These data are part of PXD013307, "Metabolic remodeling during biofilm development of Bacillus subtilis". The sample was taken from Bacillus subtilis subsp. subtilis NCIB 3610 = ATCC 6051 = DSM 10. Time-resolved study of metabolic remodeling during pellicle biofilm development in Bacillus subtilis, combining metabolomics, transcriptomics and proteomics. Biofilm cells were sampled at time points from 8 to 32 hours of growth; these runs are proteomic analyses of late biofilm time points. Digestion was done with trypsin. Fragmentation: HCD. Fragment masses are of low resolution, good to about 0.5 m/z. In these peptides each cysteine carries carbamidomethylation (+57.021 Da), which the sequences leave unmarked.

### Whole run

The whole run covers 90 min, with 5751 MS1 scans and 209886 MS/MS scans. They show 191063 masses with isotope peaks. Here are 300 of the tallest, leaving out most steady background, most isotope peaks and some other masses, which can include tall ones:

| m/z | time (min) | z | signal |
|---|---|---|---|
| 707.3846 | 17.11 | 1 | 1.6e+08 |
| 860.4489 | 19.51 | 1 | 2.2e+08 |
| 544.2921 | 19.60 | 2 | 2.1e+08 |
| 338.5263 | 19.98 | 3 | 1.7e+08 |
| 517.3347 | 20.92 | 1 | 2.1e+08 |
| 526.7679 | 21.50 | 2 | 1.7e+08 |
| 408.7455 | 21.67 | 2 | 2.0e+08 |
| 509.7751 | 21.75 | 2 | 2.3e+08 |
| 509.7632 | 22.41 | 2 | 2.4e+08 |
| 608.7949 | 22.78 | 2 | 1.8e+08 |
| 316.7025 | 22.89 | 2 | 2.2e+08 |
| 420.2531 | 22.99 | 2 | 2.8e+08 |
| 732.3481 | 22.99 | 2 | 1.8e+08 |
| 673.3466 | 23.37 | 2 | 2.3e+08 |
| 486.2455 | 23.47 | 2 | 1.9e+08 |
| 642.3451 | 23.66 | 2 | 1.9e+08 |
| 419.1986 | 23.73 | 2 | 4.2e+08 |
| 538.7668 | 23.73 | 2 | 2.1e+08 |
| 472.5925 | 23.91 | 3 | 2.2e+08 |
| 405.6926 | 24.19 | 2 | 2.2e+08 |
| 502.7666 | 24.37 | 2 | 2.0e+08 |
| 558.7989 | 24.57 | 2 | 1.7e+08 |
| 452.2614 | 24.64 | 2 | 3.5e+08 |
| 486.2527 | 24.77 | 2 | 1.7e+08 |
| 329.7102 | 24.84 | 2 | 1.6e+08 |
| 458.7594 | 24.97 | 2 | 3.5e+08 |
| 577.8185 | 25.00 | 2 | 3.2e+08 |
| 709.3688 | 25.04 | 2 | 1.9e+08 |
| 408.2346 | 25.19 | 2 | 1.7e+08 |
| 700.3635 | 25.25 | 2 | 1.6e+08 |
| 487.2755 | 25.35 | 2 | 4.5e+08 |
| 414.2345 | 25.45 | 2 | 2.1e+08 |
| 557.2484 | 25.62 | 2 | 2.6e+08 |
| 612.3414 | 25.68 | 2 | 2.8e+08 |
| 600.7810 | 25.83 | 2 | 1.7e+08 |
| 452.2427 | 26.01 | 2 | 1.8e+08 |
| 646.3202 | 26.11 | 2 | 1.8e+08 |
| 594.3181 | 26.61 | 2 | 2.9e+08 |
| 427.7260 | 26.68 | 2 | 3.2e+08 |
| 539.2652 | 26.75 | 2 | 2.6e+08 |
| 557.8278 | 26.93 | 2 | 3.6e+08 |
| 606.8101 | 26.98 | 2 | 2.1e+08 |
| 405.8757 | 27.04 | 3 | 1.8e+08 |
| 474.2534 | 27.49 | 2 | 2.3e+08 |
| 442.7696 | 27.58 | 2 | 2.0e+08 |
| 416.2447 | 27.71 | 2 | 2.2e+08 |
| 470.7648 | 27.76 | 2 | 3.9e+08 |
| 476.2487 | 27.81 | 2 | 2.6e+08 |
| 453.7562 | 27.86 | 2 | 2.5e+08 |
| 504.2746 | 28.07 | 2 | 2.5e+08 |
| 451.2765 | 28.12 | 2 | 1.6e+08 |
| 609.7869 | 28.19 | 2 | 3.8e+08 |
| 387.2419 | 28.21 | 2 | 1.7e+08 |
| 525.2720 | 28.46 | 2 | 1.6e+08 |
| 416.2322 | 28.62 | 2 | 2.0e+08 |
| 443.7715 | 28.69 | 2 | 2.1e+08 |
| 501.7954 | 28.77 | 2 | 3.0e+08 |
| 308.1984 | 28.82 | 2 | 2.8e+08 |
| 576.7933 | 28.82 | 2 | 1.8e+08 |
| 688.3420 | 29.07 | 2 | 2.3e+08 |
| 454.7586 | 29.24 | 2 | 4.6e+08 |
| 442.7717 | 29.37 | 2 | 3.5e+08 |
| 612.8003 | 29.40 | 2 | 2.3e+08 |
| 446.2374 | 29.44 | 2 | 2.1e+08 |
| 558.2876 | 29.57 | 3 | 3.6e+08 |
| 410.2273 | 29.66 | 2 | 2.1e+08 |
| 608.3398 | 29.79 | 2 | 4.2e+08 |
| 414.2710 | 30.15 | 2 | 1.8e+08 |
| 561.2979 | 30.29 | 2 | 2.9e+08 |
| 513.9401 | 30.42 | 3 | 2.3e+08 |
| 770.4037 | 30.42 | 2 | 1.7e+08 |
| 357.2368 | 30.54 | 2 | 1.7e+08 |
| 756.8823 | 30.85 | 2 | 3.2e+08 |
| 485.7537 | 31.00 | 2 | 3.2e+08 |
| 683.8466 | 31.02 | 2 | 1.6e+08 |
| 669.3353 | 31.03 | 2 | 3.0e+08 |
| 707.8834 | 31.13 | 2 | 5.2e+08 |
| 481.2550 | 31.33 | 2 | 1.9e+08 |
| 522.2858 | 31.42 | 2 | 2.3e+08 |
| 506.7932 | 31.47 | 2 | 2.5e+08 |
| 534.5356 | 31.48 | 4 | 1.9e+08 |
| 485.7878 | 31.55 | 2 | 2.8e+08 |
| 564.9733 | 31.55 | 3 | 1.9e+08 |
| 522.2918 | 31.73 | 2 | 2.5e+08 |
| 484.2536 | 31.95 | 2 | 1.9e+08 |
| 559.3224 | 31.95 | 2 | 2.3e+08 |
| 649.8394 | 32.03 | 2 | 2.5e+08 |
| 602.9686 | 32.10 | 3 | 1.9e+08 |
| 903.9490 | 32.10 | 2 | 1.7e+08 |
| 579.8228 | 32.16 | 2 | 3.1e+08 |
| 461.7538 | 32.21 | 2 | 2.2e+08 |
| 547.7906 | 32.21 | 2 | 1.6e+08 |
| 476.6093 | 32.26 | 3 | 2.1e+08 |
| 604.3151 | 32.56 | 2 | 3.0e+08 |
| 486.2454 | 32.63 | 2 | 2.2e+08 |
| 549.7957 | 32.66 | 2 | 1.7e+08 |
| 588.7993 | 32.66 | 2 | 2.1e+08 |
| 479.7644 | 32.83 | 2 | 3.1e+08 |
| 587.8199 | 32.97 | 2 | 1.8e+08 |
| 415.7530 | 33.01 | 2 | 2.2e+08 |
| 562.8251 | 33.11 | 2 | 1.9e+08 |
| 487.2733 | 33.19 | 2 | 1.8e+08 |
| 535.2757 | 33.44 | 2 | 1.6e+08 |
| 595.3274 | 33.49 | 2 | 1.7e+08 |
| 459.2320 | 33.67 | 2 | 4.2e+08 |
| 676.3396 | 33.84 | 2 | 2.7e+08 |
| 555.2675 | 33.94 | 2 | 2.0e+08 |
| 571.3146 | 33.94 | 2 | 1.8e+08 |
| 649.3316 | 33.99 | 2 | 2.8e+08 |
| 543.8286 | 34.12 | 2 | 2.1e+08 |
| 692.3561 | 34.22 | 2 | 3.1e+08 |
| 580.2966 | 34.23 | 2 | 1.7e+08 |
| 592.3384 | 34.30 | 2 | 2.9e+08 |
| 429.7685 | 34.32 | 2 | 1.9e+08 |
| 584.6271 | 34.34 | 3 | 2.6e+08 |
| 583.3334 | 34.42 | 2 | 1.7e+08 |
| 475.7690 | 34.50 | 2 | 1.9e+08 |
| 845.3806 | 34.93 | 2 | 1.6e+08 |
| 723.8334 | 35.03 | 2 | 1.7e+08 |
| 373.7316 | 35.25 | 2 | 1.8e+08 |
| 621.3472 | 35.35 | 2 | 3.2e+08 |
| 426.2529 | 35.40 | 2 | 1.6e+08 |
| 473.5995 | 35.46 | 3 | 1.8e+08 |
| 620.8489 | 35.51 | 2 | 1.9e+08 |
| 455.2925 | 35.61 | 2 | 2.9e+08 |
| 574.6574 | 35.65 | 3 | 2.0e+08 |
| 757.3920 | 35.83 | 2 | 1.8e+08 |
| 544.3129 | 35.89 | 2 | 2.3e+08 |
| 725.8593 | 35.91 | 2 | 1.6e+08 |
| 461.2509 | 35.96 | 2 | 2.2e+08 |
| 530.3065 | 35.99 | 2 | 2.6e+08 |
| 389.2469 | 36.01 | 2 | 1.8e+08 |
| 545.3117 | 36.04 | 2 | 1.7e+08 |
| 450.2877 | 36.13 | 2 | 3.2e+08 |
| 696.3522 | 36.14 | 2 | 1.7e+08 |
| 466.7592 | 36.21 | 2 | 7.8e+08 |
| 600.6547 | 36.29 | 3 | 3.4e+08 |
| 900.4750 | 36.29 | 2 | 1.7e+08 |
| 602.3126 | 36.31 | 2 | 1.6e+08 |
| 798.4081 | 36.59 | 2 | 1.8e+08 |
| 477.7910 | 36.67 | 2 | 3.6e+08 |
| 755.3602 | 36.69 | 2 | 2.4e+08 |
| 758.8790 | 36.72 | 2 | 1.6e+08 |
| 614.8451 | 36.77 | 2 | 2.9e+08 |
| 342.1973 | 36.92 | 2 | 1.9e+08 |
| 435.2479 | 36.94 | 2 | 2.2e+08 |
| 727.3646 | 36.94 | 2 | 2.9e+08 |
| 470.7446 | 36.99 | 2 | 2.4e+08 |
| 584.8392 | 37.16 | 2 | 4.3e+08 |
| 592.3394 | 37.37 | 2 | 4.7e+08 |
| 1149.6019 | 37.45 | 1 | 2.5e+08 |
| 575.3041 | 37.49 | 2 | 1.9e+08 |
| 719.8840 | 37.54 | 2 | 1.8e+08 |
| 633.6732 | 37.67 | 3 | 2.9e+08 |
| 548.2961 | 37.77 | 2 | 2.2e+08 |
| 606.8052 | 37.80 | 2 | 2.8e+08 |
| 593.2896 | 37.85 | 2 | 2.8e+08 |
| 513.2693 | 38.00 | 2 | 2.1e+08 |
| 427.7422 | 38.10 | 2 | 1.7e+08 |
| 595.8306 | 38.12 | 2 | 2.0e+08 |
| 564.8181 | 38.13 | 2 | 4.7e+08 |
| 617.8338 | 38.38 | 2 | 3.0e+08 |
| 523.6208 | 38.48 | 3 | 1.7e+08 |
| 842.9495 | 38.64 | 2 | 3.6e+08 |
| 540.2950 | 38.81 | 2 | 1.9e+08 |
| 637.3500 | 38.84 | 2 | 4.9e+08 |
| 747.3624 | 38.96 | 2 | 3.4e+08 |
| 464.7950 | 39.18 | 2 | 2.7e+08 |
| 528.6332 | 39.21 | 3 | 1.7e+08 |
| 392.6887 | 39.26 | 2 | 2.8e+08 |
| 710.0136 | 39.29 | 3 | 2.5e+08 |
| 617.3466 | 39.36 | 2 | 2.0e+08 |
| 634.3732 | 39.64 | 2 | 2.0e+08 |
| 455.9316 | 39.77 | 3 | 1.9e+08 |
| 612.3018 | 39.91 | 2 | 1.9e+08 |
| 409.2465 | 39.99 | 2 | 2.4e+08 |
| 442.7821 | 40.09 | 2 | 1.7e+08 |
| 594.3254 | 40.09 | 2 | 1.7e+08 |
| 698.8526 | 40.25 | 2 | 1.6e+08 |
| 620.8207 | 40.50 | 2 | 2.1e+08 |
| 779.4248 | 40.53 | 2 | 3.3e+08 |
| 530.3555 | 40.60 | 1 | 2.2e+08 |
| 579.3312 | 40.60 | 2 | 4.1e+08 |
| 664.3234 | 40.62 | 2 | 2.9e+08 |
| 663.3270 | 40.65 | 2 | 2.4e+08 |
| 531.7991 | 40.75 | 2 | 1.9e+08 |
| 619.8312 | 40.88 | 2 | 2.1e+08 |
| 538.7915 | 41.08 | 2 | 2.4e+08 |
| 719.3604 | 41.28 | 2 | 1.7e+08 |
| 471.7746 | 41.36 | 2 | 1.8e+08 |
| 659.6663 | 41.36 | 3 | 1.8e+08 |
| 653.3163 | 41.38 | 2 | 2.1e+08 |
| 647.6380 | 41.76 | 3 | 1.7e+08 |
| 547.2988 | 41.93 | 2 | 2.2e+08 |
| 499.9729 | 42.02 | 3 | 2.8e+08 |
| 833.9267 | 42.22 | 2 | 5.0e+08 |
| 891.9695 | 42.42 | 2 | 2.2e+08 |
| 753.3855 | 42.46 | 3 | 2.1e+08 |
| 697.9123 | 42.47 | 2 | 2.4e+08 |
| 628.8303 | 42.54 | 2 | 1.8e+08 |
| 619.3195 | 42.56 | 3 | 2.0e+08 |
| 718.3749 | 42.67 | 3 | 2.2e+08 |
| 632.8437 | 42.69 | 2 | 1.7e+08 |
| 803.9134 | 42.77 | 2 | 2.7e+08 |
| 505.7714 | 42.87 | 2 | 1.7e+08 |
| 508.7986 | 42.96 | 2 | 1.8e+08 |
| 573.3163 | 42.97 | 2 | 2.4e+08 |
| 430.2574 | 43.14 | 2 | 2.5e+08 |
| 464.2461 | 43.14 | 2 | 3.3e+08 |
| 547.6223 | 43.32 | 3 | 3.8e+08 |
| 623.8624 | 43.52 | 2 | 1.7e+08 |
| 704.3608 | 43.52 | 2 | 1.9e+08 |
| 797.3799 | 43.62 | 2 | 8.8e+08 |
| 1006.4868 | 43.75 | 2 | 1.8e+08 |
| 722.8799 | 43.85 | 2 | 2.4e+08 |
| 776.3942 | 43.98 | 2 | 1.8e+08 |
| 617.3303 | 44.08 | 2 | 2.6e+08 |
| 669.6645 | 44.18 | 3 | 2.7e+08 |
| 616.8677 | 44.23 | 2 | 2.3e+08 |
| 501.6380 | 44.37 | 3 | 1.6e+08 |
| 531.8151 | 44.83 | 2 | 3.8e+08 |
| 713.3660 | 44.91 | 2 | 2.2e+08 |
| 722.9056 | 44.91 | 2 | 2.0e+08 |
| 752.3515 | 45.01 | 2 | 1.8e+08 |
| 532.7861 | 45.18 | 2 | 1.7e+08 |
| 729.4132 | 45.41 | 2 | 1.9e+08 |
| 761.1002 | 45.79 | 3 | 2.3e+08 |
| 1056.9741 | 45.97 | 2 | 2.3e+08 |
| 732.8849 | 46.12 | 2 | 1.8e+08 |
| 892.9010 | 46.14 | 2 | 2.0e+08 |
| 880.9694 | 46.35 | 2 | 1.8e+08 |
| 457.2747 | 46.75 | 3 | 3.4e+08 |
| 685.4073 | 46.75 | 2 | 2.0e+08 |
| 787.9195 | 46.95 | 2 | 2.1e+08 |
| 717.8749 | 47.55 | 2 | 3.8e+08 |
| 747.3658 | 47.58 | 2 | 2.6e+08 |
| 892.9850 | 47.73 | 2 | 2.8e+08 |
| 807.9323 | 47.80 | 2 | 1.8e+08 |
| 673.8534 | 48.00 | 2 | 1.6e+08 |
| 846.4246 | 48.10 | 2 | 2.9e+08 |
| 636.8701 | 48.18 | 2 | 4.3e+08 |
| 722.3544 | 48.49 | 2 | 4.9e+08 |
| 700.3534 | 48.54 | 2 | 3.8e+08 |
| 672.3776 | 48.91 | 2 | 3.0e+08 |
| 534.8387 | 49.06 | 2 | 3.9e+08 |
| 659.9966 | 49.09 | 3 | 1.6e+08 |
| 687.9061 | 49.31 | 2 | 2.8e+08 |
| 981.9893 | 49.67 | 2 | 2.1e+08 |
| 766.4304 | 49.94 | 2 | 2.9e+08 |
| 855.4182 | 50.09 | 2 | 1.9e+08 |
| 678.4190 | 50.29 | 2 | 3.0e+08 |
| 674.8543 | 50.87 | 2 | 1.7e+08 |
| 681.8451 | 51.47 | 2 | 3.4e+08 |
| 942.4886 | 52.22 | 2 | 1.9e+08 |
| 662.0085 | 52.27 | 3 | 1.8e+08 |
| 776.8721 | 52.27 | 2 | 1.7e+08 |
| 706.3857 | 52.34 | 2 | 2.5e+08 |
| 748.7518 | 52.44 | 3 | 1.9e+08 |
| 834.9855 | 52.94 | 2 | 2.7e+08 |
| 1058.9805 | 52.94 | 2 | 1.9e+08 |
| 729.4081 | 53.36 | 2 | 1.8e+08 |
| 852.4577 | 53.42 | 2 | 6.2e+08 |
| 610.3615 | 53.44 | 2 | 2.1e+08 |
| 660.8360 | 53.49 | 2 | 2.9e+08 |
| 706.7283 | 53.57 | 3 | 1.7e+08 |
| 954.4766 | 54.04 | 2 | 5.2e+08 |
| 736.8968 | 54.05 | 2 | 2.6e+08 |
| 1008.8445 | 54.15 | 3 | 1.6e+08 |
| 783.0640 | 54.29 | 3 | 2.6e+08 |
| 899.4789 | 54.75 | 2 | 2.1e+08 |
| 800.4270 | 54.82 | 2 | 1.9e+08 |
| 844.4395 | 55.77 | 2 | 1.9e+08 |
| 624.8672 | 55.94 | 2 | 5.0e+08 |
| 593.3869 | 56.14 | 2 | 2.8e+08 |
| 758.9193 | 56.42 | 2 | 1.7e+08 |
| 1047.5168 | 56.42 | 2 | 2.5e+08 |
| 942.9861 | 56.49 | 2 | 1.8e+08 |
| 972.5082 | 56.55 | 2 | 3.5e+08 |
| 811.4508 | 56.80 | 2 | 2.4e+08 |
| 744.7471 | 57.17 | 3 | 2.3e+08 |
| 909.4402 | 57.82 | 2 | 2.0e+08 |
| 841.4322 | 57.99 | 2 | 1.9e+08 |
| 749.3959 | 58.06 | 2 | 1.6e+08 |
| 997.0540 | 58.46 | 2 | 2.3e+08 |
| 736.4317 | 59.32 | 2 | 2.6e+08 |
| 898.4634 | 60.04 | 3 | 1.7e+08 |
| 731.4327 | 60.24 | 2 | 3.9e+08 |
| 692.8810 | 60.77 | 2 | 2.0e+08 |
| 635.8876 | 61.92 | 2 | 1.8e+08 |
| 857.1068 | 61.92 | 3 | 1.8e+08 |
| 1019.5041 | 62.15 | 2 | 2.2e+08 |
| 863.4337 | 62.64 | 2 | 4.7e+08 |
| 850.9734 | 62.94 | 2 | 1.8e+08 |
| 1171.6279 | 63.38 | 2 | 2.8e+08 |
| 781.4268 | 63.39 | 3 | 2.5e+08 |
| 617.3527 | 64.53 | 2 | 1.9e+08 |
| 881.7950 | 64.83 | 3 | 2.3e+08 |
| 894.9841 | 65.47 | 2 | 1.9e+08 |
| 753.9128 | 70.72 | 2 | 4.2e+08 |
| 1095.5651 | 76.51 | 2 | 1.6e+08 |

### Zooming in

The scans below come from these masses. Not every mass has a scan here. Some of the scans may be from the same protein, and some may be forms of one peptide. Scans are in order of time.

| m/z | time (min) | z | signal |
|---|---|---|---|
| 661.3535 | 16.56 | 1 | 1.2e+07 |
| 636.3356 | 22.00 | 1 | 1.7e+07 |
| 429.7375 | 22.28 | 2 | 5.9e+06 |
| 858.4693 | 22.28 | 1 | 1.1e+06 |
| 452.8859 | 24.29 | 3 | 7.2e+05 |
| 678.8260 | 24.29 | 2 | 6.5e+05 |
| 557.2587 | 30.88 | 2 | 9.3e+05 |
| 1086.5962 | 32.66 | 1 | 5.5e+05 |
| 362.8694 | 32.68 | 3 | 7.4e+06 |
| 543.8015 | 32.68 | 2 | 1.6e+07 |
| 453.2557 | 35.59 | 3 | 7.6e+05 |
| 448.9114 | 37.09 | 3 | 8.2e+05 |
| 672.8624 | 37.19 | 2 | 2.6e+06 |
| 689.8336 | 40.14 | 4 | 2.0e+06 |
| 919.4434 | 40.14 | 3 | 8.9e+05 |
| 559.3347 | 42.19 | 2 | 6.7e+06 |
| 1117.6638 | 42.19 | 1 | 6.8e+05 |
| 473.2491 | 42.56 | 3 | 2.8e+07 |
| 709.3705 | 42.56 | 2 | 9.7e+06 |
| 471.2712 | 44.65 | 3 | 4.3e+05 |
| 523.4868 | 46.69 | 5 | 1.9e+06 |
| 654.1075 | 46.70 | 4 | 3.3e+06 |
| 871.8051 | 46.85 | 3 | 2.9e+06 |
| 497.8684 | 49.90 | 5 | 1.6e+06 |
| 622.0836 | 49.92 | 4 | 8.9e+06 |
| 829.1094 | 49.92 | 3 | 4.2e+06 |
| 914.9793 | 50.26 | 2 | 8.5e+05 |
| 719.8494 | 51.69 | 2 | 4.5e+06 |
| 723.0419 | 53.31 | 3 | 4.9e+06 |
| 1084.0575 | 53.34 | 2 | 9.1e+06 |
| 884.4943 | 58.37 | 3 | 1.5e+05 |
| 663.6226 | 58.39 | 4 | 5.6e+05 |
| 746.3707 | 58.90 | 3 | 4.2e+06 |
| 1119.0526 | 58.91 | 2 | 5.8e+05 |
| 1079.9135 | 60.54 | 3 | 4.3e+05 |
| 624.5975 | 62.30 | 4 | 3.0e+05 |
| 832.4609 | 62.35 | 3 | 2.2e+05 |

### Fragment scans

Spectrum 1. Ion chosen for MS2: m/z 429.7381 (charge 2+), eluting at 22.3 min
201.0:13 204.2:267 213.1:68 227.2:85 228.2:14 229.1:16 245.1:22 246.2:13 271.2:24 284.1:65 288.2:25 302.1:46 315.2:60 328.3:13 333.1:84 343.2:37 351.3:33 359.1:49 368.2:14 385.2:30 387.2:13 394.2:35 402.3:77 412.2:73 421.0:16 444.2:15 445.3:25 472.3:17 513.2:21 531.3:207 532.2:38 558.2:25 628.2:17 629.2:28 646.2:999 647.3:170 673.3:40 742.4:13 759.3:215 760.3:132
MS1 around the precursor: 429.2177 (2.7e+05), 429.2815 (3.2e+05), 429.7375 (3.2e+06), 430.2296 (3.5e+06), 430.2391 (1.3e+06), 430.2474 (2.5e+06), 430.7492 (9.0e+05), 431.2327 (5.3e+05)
Marked peaks: 288.2 y2, 402.3 y3, 531.3 y4, 646.2 y5, 759.3 y6, 213.1 b2, 271.2 y2-NH3, 385.2 y3-NH3, 513.2 y4-H2O, 629.2 y5-NH3, 532.2 y4 isotope, 647.3 y5 isotope, 760.3 y6 isotope
Best match: VIDENIR, 0.99
Source protein: Sporulation initiation phosphotransferase F (spo0F, P06628)

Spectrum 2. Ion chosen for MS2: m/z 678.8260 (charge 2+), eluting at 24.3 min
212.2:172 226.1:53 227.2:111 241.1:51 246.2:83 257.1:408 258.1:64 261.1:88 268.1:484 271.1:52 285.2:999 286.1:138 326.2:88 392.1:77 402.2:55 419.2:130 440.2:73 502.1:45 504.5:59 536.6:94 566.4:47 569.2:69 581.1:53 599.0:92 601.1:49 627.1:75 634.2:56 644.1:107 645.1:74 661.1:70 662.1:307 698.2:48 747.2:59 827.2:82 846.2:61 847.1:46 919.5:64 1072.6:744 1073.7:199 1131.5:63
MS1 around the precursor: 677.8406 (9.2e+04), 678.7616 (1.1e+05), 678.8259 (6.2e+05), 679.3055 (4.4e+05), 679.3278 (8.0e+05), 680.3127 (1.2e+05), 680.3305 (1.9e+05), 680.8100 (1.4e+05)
Marked peaks: 246.2 y2, 504.5 y4, 747.2 y6, 1072.6 y9, 536.6 y9++, 285.2 b2, 257.1 a2, 1073.7 y9 isotope
Best match: FHPEVNEEEVK, 0.99
Source protein: Catabolic NAD-specific glutamate dehydrogenase RocG (rocG, P39633)

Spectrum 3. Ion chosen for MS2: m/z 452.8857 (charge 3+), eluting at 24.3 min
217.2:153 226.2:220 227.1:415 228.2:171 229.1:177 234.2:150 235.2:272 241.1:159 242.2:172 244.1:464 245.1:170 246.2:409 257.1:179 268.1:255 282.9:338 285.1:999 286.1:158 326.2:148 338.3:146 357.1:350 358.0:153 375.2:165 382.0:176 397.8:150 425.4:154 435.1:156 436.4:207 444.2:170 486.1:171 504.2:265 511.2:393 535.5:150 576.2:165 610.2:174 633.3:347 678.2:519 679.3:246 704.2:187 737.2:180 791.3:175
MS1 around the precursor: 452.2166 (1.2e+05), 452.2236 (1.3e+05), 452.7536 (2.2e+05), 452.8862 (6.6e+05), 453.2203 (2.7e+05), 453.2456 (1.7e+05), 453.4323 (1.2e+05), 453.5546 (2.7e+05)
Same neutral mass as scan 2, at another charge and at about the same time. Shared peaks include scan 2's b2, y2 and y4.
Marked peaks: 246.2 y2, 375.2 y3, 504.2 y4, 633.3 y5, 285.1 b2, 511.2 b4, 610.2 b5, 229.1 y2-NH3, 257.1 a2
Best match: FHPEVNEEEVK, 0.99
Source protein: Catabolic NAD-specific glutamate dehydrogenase RocG (rocG, P39633)

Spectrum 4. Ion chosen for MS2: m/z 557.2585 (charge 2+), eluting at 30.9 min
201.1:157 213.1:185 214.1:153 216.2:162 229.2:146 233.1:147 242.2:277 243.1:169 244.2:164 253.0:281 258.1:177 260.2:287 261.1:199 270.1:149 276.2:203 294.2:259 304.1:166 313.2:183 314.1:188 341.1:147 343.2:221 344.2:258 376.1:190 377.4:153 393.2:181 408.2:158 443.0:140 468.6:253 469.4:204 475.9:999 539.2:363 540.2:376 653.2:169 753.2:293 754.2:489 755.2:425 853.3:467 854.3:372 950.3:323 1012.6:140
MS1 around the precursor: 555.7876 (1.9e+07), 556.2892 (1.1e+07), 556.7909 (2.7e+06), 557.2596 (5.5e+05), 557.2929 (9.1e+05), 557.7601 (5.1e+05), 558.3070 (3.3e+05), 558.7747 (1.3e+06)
Marked peaks: 294.2 y2, 393.2 y3, 853.3 y7, 950.3 y8, 475.9 y8++, 261.1 b2, 376.1 b3, 276.2 y2-H2O, 233.1 a2
Best match: YPDDTEVFK, 0.99
Source protein: Uncharacterized lipoprotein YerH (yerH, O34629)

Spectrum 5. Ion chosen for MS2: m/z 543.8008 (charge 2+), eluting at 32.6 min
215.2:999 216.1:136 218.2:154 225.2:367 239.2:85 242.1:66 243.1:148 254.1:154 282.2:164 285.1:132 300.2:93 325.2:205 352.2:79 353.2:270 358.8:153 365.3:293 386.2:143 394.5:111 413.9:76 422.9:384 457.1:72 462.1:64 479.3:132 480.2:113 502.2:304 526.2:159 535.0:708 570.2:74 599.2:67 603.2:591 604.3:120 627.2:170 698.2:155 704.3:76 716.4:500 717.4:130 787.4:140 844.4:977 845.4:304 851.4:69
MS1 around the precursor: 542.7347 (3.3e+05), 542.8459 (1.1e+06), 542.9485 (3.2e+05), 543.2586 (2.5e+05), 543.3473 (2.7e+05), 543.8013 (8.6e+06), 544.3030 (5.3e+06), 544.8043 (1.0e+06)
Marked peaks: 218.2 y2, 365.3 y3, 502.2 y4, 603.2 y5, 716.4 y6, 358.8 y6++, 787.4 y7, 394.5 y7++, 844.4 y8, 422.9 y8++, 479.3 y9++, 243.1 b2, 300.2 b3, 413.9 y8-H2O++, 225.2 b2-H2O, 282.2 b3-H2O, 353.2 b4-H2O, 704.3 b7-H2O, 851.4 b8-H2O, 215.2 a2, 535.0 prec-H2O++, 604.3 y5 isotope, 717.4 y6 isotope, 845.4 y8 isotope
Best match: ELGALTHFAK, 0.99
Source protein: Sporulation initiation phosphotransferase F (spo0F, P06628)

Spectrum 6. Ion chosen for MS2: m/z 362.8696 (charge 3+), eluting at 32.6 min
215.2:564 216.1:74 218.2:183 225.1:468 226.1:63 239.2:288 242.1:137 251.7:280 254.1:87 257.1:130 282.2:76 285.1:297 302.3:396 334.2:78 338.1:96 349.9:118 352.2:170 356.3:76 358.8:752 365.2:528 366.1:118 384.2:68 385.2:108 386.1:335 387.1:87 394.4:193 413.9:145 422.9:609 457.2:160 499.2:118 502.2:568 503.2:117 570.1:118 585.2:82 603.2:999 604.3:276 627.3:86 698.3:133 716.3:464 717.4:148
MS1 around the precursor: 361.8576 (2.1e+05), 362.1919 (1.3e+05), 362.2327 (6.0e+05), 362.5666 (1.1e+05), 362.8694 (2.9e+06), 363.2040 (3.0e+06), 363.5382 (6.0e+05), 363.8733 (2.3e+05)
The same neutral mass as scan 5, at another charge and at about the same time. The peaks in common include scan 5's y2, y3, y4, y5, y6, y6++, y7++ and y8++.
Marked peaks: 218.2 y2, 365.2 y3, 502.2 y4, 251.7 y4++, 603.2 y5, 302.3 y5++, 716.3 y6, 358.8 y6++, 394.4 y7++, 422.9 y8++, 585.2 b6, 349.9 y6-H2O++, 225.1 b2-H2O, 215.2 a2, 366.1 y3 isotope, 503.2 y4 isotope, 604.3 y5 isotope, 717.4 y6 isotope
Best match: ELGALTHFAK, 0.99
Source protein: Sporulation initiation phosphotransferase F (spo0F, P06628)

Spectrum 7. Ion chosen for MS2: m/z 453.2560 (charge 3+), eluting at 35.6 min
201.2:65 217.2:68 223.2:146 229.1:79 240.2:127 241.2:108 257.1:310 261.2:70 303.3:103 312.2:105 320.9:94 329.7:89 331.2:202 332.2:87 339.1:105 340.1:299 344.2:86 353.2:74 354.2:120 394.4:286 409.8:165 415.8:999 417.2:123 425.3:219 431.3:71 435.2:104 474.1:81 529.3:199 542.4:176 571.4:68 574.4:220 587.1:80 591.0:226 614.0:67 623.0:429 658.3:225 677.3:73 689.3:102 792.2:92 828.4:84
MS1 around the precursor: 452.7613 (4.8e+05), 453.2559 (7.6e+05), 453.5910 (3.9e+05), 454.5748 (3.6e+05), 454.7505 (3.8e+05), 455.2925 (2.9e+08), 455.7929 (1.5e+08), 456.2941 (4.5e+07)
Marked peaks: 303.3 y2, 529.3 y4, 658.3 y5, 329.7 y5++, 828.4 y7, 574.4 y10++, 623.0 y11++, 587.1 b6, 614.0 y11-H2O++, 240.2 a3
Best match: IPGM[Oxidation]DGIEILKR, 0.99
Source protein: Sporulation initiation phosphotransferase F (spo0F, P06628)

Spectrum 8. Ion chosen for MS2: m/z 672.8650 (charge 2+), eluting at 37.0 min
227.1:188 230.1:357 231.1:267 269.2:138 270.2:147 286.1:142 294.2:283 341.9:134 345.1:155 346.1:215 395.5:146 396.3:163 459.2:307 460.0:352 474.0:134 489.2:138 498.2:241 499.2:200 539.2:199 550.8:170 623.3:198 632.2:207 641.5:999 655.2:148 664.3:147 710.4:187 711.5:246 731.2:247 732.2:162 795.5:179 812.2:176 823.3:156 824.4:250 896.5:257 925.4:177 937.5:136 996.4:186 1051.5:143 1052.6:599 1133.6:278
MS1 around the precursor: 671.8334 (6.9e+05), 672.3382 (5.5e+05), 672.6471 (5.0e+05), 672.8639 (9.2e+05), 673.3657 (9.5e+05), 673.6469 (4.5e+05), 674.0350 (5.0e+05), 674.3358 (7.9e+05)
Marked peaks: 294.2 y2, 286.1 b2, 498.2 b4, 710.4 b6, 823.3 b7, 1051.5 b9, 269.2 b2-NH3, 460.0 b8-H2O++
Best match: ERPDLVLLDM[Oxidation]K, 0.90
Source protein: Sporulation initiation phosphotransferase F (spo0F, P06628)

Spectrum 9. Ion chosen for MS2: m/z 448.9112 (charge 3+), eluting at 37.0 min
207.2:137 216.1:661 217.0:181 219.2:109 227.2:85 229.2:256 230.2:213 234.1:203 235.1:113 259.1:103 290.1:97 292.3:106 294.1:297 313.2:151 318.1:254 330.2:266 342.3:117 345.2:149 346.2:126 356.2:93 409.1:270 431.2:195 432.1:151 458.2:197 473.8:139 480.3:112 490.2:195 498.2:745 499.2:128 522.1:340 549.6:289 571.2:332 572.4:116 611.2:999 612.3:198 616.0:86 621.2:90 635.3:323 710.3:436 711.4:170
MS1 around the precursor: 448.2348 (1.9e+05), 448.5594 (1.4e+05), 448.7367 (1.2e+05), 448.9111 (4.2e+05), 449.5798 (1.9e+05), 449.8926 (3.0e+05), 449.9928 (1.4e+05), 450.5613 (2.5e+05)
Same neutral mass as scan 8, at another charge and at about the same time. The peaks in common include that scan's b4, b6 and y2.
Marked peaks: 294.1 y2, 409.1 y3, 522.1 y4, 635.3 y5, 318.1 y5++, 498.2 b4, 611.2 b5, 710.3 b6, 356.2 b6++, 499.2 b4 isotope, 612.3 b5 isotope, 711.4 b6 isotope
Best match: ERPDLVLLDM[Oxidation]K, 0.99
Source protein: Sporulation initiation phosphotransferase F (spo0F, P06628)

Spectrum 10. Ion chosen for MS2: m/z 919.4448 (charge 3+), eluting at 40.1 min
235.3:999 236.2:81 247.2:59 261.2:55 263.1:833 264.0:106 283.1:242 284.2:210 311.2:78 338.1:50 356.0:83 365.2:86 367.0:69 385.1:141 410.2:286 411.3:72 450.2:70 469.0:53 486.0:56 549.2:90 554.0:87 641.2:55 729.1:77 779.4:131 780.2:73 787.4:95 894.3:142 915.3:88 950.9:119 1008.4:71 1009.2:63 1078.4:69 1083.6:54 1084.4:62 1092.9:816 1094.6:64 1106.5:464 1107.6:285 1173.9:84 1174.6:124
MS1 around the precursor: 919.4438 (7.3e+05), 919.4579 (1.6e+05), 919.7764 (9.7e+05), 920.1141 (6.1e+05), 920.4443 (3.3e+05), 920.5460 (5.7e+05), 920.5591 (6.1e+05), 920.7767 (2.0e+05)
Marked peaks: 450.2 y3, 549.2 y4, 779.4 y6, 894.3 y7, 1106.5 y9, 554.0 y9++, 950.9 y16++, 1008.4 y17++, 1092.9 y19++, 1173.9 y20++, 263.1 b2, 410.2 b3, 1083.6 y19-H2O++, 235.3 a2, 411.3 b3 isotope, 780.2 y6 isotope, 1107.6 y9 isotope
Best match: YVFYPADTTTAEKYPDDTEVFKR, 0.99
Source protein: Uncharacterized lipoprotein YerH (yerH, O34629)

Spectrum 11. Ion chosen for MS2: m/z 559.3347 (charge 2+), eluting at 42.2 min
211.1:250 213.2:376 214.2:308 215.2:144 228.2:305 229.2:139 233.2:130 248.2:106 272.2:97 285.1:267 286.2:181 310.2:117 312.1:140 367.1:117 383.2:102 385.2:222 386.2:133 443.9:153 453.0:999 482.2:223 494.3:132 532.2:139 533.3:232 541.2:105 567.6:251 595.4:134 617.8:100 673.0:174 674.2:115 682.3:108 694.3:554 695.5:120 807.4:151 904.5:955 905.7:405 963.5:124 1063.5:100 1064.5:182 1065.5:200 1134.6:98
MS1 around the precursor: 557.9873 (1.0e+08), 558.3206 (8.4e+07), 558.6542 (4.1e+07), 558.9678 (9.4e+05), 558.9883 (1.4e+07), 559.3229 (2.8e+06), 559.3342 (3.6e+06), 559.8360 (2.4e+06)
Marked peaks: 310.2 y2, 494.3 y4, 694.3 y6, 807.4 y7, 904.5 y8, 453.0 y8++, 905.7 y8 isotope
Best match: NVPITVALYK, 0.99
Source protein: Uncharacterized lipoprotein YerH (yerH, O34629)

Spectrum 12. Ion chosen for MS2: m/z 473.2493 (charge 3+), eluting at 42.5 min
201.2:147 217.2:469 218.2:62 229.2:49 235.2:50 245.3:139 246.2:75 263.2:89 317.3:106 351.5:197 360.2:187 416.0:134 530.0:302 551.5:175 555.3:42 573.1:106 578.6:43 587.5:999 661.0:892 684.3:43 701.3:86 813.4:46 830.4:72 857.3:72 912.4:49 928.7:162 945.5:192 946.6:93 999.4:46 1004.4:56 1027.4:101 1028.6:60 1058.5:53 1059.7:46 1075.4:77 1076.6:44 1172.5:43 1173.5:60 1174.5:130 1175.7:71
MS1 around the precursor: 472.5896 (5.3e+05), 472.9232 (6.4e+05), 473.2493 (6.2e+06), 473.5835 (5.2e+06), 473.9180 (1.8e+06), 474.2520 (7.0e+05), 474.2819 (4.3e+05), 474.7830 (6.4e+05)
Marked peaks: 317.3 y3, 701.3 y6, 351.5 y6++, 945.5 y8, 1058.5 y9, 530.0 y9++, 1173.5 y10, 587.5 y10++, 661.0 y11++, 245.3 b2, 360.2 b3, 551.5 b9++, 1172.5 b10, 229.2 y2-NH3, 217.2 a2, 416.0 y7++ or b7++, 946.6 y8 isotope
Best match: PFDIDEIRDAVK, 0.99
Source protein: Sporulation initiation phosphotransferase F (spo0F, P06628)

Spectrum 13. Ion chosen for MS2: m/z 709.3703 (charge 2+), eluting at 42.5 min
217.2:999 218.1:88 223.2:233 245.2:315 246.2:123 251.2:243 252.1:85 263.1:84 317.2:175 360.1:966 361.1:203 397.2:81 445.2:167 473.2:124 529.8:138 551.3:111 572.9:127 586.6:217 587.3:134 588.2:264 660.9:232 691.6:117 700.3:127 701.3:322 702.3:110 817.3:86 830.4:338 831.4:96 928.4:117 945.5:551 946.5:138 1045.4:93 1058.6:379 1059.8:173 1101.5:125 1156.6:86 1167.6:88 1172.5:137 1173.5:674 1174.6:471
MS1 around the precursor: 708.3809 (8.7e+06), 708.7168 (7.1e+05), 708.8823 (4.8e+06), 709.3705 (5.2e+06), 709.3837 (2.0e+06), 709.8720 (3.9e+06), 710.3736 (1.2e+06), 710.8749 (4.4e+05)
Same neutral mass as scan 12, at another charge and at about the same time. Recurring here: that scan's y3, y6, y8, y9, y9++, y10, y10++ and y11++.
Marked peaks: 246.2 y2, 317.2 y3, 701.3 y6, 830.4 y7, 945.5 y8, 1058.6 y9, 529.8 y9++, 1173.5 y10, 587.3 y10++, 660.9 y11++, 245.2 b2, 360.1 b3, 473.2 b4, 1101.5 b9, 551.3 b9++, 1172.5 b10, 928.4 y8-NH3, 1156.6 y10-NH3, 217.2 a2, 445.2 a4, 588.2 b5 or y5, 700.3 prec-H2O++, 361.1 b3 isotope, 702.3 y6 isotope, 831.4 y7 isotope, 946.5 y8 isotope, 1059.8 y9 isotope, 1174.6 y10 isotope
Best match: PFDIDEIRDAVK, 0.99
Source protein: Sporulation initiation phosphotransferase F (spo0F, P06628)

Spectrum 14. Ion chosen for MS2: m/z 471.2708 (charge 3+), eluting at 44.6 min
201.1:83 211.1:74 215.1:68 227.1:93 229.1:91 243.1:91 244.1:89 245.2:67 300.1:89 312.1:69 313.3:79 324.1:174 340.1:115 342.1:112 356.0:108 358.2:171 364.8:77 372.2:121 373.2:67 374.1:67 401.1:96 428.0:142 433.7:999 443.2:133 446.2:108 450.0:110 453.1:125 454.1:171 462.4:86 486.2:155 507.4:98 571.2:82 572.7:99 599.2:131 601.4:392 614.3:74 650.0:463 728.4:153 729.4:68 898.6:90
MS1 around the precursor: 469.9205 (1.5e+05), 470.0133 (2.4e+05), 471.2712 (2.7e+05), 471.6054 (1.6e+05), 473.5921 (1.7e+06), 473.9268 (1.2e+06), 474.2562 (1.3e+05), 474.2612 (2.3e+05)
Marked peaks: 486.2 y3, 599.2 y4, 728.4 y5, 364.8 y5++, 898.6 y7, 450.0 y7++, 507.4 y8++, 572.7 y9++, 601.4 y10++, 650.0 y11++, 433.7 y11+++, 211.1 b2, 571.2 b6, 300.1 y4++ or y7+++, 729.4 y5 isotope
Best match: IPGMDGIEILK[Butyryl]R, 0.35; or none of these, 0.65
Source protein: Sporulation initiation phosphotransferase F (spo0F, P06628), if the peptide is right

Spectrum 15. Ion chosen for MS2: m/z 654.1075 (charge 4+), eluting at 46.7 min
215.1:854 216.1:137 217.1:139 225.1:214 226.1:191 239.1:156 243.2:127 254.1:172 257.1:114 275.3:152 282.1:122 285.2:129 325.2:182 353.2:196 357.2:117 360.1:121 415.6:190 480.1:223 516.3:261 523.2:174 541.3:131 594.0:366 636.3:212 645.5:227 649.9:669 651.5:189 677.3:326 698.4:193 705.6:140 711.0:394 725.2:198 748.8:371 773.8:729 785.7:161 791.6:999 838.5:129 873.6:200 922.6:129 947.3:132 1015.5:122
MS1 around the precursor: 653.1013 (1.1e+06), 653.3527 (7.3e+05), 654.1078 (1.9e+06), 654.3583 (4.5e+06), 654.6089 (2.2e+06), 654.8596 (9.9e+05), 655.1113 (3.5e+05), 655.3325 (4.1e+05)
Marked peaks: 275.3 y2, 415.6 y7++, 480.1 y8++, 594.0 y10++, 651.5 y11++, 725.2 y12++, 773.8 y13++, 516.3 y13+++, 1015.5 y17++, 677.3 y17+++, 711.0 y18+++, 748.8 y19+++, 791.6 y21+++, 243.2 b2, 257.1 y2-H2O, 698.4 y6-H2O, 225.1 b2-H2O, 282.1 b3-H2O, 353.2 b4-H2O, 705.6 b13-H2O++, 215.1 a2, 649.9 prec-H2O++++
Best match: ELGALTHFAKPFDIDEIRDAVKK, 0.99
Source protein: Sporulation initiation phosphotransferase F (spo0F, P06628)

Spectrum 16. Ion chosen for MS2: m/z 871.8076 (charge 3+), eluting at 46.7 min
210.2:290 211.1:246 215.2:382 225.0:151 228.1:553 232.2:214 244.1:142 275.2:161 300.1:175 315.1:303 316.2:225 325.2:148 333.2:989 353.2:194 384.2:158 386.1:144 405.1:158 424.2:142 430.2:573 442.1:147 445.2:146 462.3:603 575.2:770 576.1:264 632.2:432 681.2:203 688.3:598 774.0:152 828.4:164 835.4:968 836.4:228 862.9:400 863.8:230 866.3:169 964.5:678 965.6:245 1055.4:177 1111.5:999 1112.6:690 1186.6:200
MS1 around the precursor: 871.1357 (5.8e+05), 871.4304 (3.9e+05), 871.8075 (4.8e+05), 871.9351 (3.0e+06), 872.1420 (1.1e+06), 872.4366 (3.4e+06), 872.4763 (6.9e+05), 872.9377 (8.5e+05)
Marked peaks: 275.2 y2, 445.2 y4, 1186.6 y10, 300.1 b3, 225.0 b2-H2O, 353.2 b4-H2O, 1111.5 b20-H2O++, 215.2 a2
Best match: ELGALTHFAKPFDIDEIRDAVKK, 0.60; or none of these, 0.40
Source protein: Sporulation initiation phosphotransferase F (spo0F, P06628), if the peptide is right

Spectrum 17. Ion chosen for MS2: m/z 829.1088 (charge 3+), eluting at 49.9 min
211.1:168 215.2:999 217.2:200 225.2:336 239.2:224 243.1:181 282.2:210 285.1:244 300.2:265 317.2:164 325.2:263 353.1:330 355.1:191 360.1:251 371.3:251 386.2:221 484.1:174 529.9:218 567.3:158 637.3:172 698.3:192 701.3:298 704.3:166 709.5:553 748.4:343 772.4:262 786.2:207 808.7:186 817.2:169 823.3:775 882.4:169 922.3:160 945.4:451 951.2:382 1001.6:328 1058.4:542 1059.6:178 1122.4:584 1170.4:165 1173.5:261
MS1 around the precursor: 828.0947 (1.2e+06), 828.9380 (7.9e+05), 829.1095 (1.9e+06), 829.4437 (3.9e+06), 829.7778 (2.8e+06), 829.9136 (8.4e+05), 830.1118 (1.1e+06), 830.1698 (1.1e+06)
Relative to scan 15, this peptide measures about 128.10 Da lighter. Shared peaks include that scan's b2. Shifted by that mass, divided by the ion's charge: that scan's y10++ to 529.9 (y9++ here), y13++ to 709.5 (y12++ here), y17++ to 951.2 (y16++ here).
Marked peaks: 317.2 y3, 701.3 y6, 945.4 y8, 1058.4 y9, 529.9 y9++, 1173.5 y10, 709.5 y12++, 808.7 y14++, 882.4 y15++, 951.2 y16++, 1001.6 y17++, 1122.4 y20++, 748.4 y20+++, 786.2 y21+++, 243.1 b2, 371.3 b4, 484.1 b5, 225.2 b2-H2O, 282.2 b3-H2O, 353.1 b4-H2O, 567.3 b6-H2O, 704.3 b7-H2O, 215.2 a2, 300.2 b3 or y3-NH3, 1170.4 b21++ or y21-NH3++, 823.3 prec-H2O+++
Best match: ELGALTHFAKPFDIDEIRDAVK, 0.99
Source protein: Sporulation initiation phosphotransferase F (spo0F, P06628)

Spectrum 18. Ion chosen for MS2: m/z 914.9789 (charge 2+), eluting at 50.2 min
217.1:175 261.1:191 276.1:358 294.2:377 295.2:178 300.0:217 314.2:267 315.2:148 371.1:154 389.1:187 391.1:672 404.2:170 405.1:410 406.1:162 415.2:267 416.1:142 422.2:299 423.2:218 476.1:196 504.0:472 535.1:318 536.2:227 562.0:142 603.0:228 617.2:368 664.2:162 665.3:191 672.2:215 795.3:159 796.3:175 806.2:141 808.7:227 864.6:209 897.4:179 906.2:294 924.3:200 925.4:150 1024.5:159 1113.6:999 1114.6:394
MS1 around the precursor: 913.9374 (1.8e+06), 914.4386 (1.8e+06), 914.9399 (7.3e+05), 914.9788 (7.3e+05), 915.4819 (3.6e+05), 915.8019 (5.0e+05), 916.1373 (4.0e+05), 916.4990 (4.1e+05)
Marked peaks: 1113.6 y11, 276.1 b2, 391.1 b3, 504.0 b4, 617.2 b5, 415.2 y4-NH3, 795.3 b7-H2O, 796.3 b7-NH3, 476.1 a4, 906.2 prec-H2O++, 1114.6 y11 isotope
Best match: DCDILVPAAISNQITAK, 0.90
Source protein: Catabolic NAD-specific glutamate dehydrogenase RocG (rocG, P39633)

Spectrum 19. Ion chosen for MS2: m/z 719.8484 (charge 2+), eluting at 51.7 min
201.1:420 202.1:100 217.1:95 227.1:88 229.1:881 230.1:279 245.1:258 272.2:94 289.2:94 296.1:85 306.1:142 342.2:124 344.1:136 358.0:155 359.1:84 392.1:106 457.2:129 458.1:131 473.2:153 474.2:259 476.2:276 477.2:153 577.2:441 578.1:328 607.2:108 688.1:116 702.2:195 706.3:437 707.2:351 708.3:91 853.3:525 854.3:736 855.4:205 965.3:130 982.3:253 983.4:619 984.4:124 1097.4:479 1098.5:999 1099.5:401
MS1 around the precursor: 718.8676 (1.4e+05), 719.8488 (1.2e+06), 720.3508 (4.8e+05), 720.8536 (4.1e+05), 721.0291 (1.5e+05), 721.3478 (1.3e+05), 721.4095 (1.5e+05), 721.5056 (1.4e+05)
Marked peaks: 306.1 y2, 476.2 y4, 577.2 y5, 706.3 y6, 853.3 y7, 982.3 y8, 1097.4 y9, 229.1 b2, 342.2 b3, 457.2 b4, 289.2 y2-NH3, 458.1 y4-H2O, 965.3 y8-NH3, 201.1 a2
Best match: LDIDEFETGLMR, 0.99
Source protein: Uncharacterized lipoprotein YerH (yerH, O34629)

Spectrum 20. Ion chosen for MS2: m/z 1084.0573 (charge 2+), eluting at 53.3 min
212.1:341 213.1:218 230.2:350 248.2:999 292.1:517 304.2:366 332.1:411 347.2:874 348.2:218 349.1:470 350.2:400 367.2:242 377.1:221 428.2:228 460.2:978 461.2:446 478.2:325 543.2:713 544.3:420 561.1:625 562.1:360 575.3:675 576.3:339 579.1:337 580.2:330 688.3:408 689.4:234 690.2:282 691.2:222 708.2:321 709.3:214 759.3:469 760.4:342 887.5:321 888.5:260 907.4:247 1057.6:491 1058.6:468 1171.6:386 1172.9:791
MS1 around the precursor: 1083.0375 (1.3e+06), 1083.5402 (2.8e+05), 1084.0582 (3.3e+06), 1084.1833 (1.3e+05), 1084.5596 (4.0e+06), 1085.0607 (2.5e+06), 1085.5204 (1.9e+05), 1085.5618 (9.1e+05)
Marked peaks: 248.2 y2, 347.2 y3, 460.2 y4, 575.3 y5, 688.3 y6, 759.3 y7, 887.5 y8, 1057.6 y10, 1171.6 y11, 478.2 b4, 579.1 b5, 332.1 b3-H2O, 561.1 b5-H2O, 708.2 b6-H2O, 907.4 b8-H2O, 576.3 y5 isotope, 689.4 y6 isotope
Best match: EGYQTFQAANGLQALDIVTK, 0.99
Source protein: Sporulation initiation phosphotransferase F (spo0F, P06628)

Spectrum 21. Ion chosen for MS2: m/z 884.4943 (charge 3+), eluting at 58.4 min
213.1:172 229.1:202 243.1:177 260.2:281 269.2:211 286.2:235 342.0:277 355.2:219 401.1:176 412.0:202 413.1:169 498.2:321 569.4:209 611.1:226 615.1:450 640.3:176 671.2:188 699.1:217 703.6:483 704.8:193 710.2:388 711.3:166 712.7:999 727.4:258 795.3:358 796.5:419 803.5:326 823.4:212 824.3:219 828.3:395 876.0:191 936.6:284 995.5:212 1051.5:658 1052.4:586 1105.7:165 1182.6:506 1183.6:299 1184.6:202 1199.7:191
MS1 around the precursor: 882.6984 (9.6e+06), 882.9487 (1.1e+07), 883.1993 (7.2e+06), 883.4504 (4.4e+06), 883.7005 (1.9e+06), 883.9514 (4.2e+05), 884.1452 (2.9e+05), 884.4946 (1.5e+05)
Relative to scan 8, this peptide measures about 1306.75 Da heavier. The peaks in common include that scan's b2, b4, b6, b7 and b9.
Marked peaks: 828.3 y7, 615.1 y11++, 671.2 y12++, 286.2 b2, 498.2 b4, 611.1 b5, 710.2 b6, 823.4 b7, 412.0 b7++, 936.6 b8, 1051.5 b9, 1182.6 b10, 712.7 b12++, 640.3 y5-H2O, 269.2 b2-NH3, 703.6 b12-H2O++, 355.2 a3, 711.3 b6 isotope
Best match: ERPDLVLLDMKIPGMDGIEILKR, 0.99
Source protein: Sporulation initiation phosphotransferase F (spo0F, P06628)

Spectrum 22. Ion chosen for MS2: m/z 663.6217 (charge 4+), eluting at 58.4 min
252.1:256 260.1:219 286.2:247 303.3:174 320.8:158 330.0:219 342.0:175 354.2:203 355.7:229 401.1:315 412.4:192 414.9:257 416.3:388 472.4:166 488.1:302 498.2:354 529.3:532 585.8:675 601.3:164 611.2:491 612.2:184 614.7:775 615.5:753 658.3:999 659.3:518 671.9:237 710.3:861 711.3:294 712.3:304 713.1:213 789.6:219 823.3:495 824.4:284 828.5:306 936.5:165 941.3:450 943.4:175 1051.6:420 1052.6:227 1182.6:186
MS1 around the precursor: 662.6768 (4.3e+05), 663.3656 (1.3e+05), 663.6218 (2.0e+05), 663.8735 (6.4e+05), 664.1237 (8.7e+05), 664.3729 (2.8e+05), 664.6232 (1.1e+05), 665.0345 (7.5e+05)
The same neutral mass as scan 21, at another charge and at about the same time. Recurring here: that scan's b7, b7++, b8, b9, b10, b12++, y7 and y11++.
Marked peaks: 303.3 y2, 416.3 y3, 529.3 y4, 658.3 y5, 330.0 y5++, 828.5 y7, 414.9 y7++, 943.4 y8, 472.4 y8++, 614.7 y11++, 498.2 b4, 611.2 b5, 710.3 b6, 355.7 b6++, 823.3 b7, 412.4 b7++, 936.5 b8, 1051.6 b9, 1182.6 b10, 712.3 b12++, 941.3 b17++, 286.2 b2 or y2-NH3, 789.6 b14++ or y21+++, 612.2 b5 isotope, 659.3 y5 isotope, 711.3 b6 isotope, 824.4 b7 isotope, 1052.6 b9 isotope
Best match: ERPDLVLLDMKIPGMDGIEILKR, 0.99
Source protein: Sporulation initiation phosphotransferase F (spo0F, P06628)

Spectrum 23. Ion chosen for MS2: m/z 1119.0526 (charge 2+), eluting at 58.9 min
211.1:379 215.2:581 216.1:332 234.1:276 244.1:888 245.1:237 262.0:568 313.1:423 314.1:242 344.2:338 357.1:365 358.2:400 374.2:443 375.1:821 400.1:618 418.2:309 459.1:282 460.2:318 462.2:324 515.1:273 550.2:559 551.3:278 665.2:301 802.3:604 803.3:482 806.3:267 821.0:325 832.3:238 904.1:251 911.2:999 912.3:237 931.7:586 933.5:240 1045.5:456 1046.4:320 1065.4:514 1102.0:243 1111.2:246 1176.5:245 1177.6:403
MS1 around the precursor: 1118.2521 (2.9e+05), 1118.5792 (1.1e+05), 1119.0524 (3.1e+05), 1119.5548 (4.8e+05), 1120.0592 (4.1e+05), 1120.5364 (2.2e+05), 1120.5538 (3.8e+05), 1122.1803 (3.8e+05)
Marked peaks: 550.2 y4, 665.2 y5, 802.3 y6, 244.1 b2, 418.2 b4, 515.1 b5, 313.1 b3-H2O, 400.1 b4-H2O, 1176.5 b11-NH3
Best match: NESSPIYLASMLEHDYLVR, 0.90
Source protein: Uncharacterized lipoprotein YerH (yerH, O34629)

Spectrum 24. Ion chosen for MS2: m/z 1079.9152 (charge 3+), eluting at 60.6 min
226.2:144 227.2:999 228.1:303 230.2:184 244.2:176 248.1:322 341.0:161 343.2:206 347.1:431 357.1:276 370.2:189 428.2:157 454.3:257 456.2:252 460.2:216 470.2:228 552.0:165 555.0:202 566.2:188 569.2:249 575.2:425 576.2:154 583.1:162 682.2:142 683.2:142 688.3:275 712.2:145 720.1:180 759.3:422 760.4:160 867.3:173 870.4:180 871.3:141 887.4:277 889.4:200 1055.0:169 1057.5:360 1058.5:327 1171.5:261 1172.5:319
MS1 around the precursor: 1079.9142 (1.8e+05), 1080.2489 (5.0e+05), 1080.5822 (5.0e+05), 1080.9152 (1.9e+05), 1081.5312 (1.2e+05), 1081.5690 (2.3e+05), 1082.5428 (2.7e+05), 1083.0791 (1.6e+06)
Relative to scan 20, the neutral mass is about 1070.62 Da heavier. The peaks in common include scan 20's y3, y4, y5, y6, y7, y8, y10 and y11.
Marked peaks: 248.1 y2, 347.1 y3, 460.2 y4, 575.2 y5, 688.3 y6, 759.3 y7, 887.4 y8, 1057.5 y10, 1171.5 y11, 227.2 b2, 454.3 b4, 583.1 b5, 682.2 b6, 870.4 y8-NH3, 566.2 b5-NH3, 1172.5 a10, 576.2 y5 isotope, 760.4 y7 isotope
Best match: ILLNEVFNKEGYQTFQAANGLQALDIVTK, 0.90
Source protein: Sporulation initiation phosphotransferase F (spo0F, P06628)

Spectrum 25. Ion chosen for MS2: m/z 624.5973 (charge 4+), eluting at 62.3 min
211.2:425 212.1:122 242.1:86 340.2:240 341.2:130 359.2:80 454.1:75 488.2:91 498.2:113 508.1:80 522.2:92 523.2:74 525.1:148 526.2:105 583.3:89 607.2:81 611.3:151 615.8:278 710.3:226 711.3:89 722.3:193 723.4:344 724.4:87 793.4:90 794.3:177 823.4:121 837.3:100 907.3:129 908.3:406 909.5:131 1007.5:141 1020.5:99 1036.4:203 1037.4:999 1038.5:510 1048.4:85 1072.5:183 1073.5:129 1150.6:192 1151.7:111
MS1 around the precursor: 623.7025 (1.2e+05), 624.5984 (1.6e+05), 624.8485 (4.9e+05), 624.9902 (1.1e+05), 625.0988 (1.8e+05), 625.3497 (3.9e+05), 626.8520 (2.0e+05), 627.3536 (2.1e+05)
Relative to scan 22, the neutral mass is about 156.10 Da lighter. Recurring here: scan 22's b4, b5, b6 and b7.
Marked peaks: 488.2 y9++, 1072.5 y10, 723.4 y13++, 837.3 y15++, 498.2 b4, 611.3 b5, 710.3 b6, 823.4 b7, 242.1 y2-H2O, 711.3 b6 isotope, 1073.5 y10 isotope
Best match: ERPDLVLLDMKIPGMDGIEILK, 0.90
Source protein: Sporulation initiation phosphotransferase F (spo0F, P06628)

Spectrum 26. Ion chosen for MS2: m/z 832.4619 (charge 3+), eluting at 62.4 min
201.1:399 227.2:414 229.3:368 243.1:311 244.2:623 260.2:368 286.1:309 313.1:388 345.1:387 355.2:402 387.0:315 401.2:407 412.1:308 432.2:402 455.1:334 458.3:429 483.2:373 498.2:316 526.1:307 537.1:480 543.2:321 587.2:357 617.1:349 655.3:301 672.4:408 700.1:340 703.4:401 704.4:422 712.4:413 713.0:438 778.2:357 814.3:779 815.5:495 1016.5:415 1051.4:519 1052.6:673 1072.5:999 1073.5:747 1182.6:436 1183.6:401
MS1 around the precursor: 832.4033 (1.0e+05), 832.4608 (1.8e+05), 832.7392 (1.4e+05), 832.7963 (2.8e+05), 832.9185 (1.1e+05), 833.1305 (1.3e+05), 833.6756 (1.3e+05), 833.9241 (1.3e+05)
Compared with scan 22, this peptide measures about 156.09 Da lighter. Recurring here: that scan's b4, b9, b10 and b12++. Moved by the same mass: that scan's y3 to 260.2 (y2 here), y7 to 672.4 (y6 here).
Marked peaks: 260.2 y2, 672.4 y6, 1072.5 y10, 286.1 b2, 498.2 b4, 1051.4 b9, 1182.6 b10, 712.4 b12++, 355.2 a3 or y3-H2O, 1073.5 y10 isotope
Best match: ERPDLVLLDMKIPGMDGIEILK, 0.90
Source protein: Sporulation initiation phosphotransferase F (spo0F, P06628)

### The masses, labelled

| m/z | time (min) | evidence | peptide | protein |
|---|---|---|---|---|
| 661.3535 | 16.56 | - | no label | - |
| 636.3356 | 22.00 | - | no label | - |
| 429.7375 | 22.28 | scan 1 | VIDENIR | spo0F |
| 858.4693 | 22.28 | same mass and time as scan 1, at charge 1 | VIDENIR | spo0F |
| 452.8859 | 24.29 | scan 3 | FHPEVNEEEVK | rocG |
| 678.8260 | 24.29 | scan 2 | FHPEVNEEEVK | rocG |
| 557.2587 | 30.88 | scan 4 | YPDDTEVFK | yerH |
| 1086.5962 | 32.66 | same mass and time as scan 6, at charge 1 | ELGALTHFAK | spo0F |
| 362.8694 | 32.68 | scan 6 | ELGALTHFAK | spo0F |
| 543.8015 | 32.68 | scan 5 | ELGALTHFAK | spo0F |
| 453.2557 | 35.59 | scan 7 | IPGM[Oxidation]DGIEILKR | spo0F |
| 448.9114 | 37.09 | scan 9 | ERPDLVLLDM[Oxidation]K | spo0F |
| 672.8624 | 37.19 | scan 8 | ERPDLVLLDM[Oxidation]K | spo0F |
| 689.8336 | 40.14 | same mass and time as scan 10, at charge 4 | YVFYPADTTTAEKYPDDTEVFKR | yerH |
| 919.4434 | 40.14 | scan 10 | YVFYPADTTTAEKYPDDTEVFKR | yerH |
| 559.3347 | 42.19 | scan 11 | NVPITVALYK | yerH |
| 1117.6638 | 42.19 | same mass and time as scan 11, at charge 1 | NVPITVALYK | yerH |
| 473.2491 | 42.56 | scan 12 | PFDIDEIRDAVK | spo0F |
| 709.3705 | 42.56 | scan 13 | PFDIDEIRDAVK | spo0F |
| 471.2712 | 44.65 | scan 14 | IPGMDGIEILK[Butyryl]R (only a guess) | spo0F, if the peptide is right |
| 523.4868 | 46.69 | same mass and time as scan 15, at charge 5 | ELGALTHFAKPFDIDEIRDAVKK | spo0F |
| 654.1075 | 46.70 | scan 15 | ELGALTHFAKPFDIDEIRDAVKK | spo0F |
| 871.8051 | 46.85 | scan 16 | ELGALTHFAKPFDIDEIRDAVKK (uncertain) | spo0F, if the peptide is right |
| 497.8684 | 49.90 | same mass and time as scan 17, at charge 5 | ELGALTHFAKPFDIDEIRDAVK | spo0F |
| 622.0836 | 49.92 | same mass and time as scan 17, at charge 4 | ELGALTHFAKPFDIDEIRDAVK | spo0F |
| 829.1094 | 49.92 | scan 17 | ELGALTHFAKPFDIDEIRDAVK | spo0F |
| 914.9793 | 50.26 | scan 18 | DCDILVPAAISNQITAK | rocG |
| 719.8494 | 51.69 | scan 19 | LDIDEFETGLMR | yerH |
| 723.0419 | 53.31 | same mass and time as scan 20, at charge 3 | EGYQTFQAANGLQALDIVTK | spo0F |
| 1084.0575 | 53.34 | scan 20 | EGYQTFQAANGLQALDIVTK | spo0F |
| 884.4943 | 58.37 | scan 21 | ERPDLVLLDMKIPGMDGIEILKR | spo0F |
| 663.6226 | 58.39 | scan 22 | ERPDLVLLDMKIPGMDGIEILKR | spo0F |
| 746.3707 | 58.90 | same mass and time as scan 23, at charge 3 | NESSPIYLASMLEHDYLVR | yerH |
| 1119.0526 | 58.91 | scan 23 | NESSPIYLASMLEHDYLVR | yerH |
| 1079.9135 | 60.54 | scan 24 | ILLNEVFNKEGYQTFQAANGLQALDIVTK | spo0F |
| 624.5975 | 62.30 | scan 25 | ERPDLVLLDMKIPGMDGIEILK | spo0F |
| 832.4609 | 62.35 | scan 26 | ERPDLVLLDMKIPGMDGIEILK | spo0F |

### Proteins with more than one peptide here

- Scans 1, 5, 6, 7, 8, 9, 12, 13, 15, 17, 20, 21, 22, 24, 25 and 26: 11 peptides of Sporulation initiation phosphotransferase F (spo0F, P06628). These scans cover residues 17-68, 71-77 and 95-117 of its 124 residues. Scans 14 and 16 may belong here too.
- Scans 2, 3 and 18: 2 peptides of Catabolic NAD-specific glutamate dehydrogenase RocG (rocG, P39633). These scans cover residues 85-95 and 295-311 of its 424 residues.
- Scans 4, 10, 11, 19 and 23: 5 peptides of Uncharacterized lipoprotein YerH (yerH, O34629). These scans cover residues 77-88, 154-172, 236-245 and 280-302 of its 396 residues.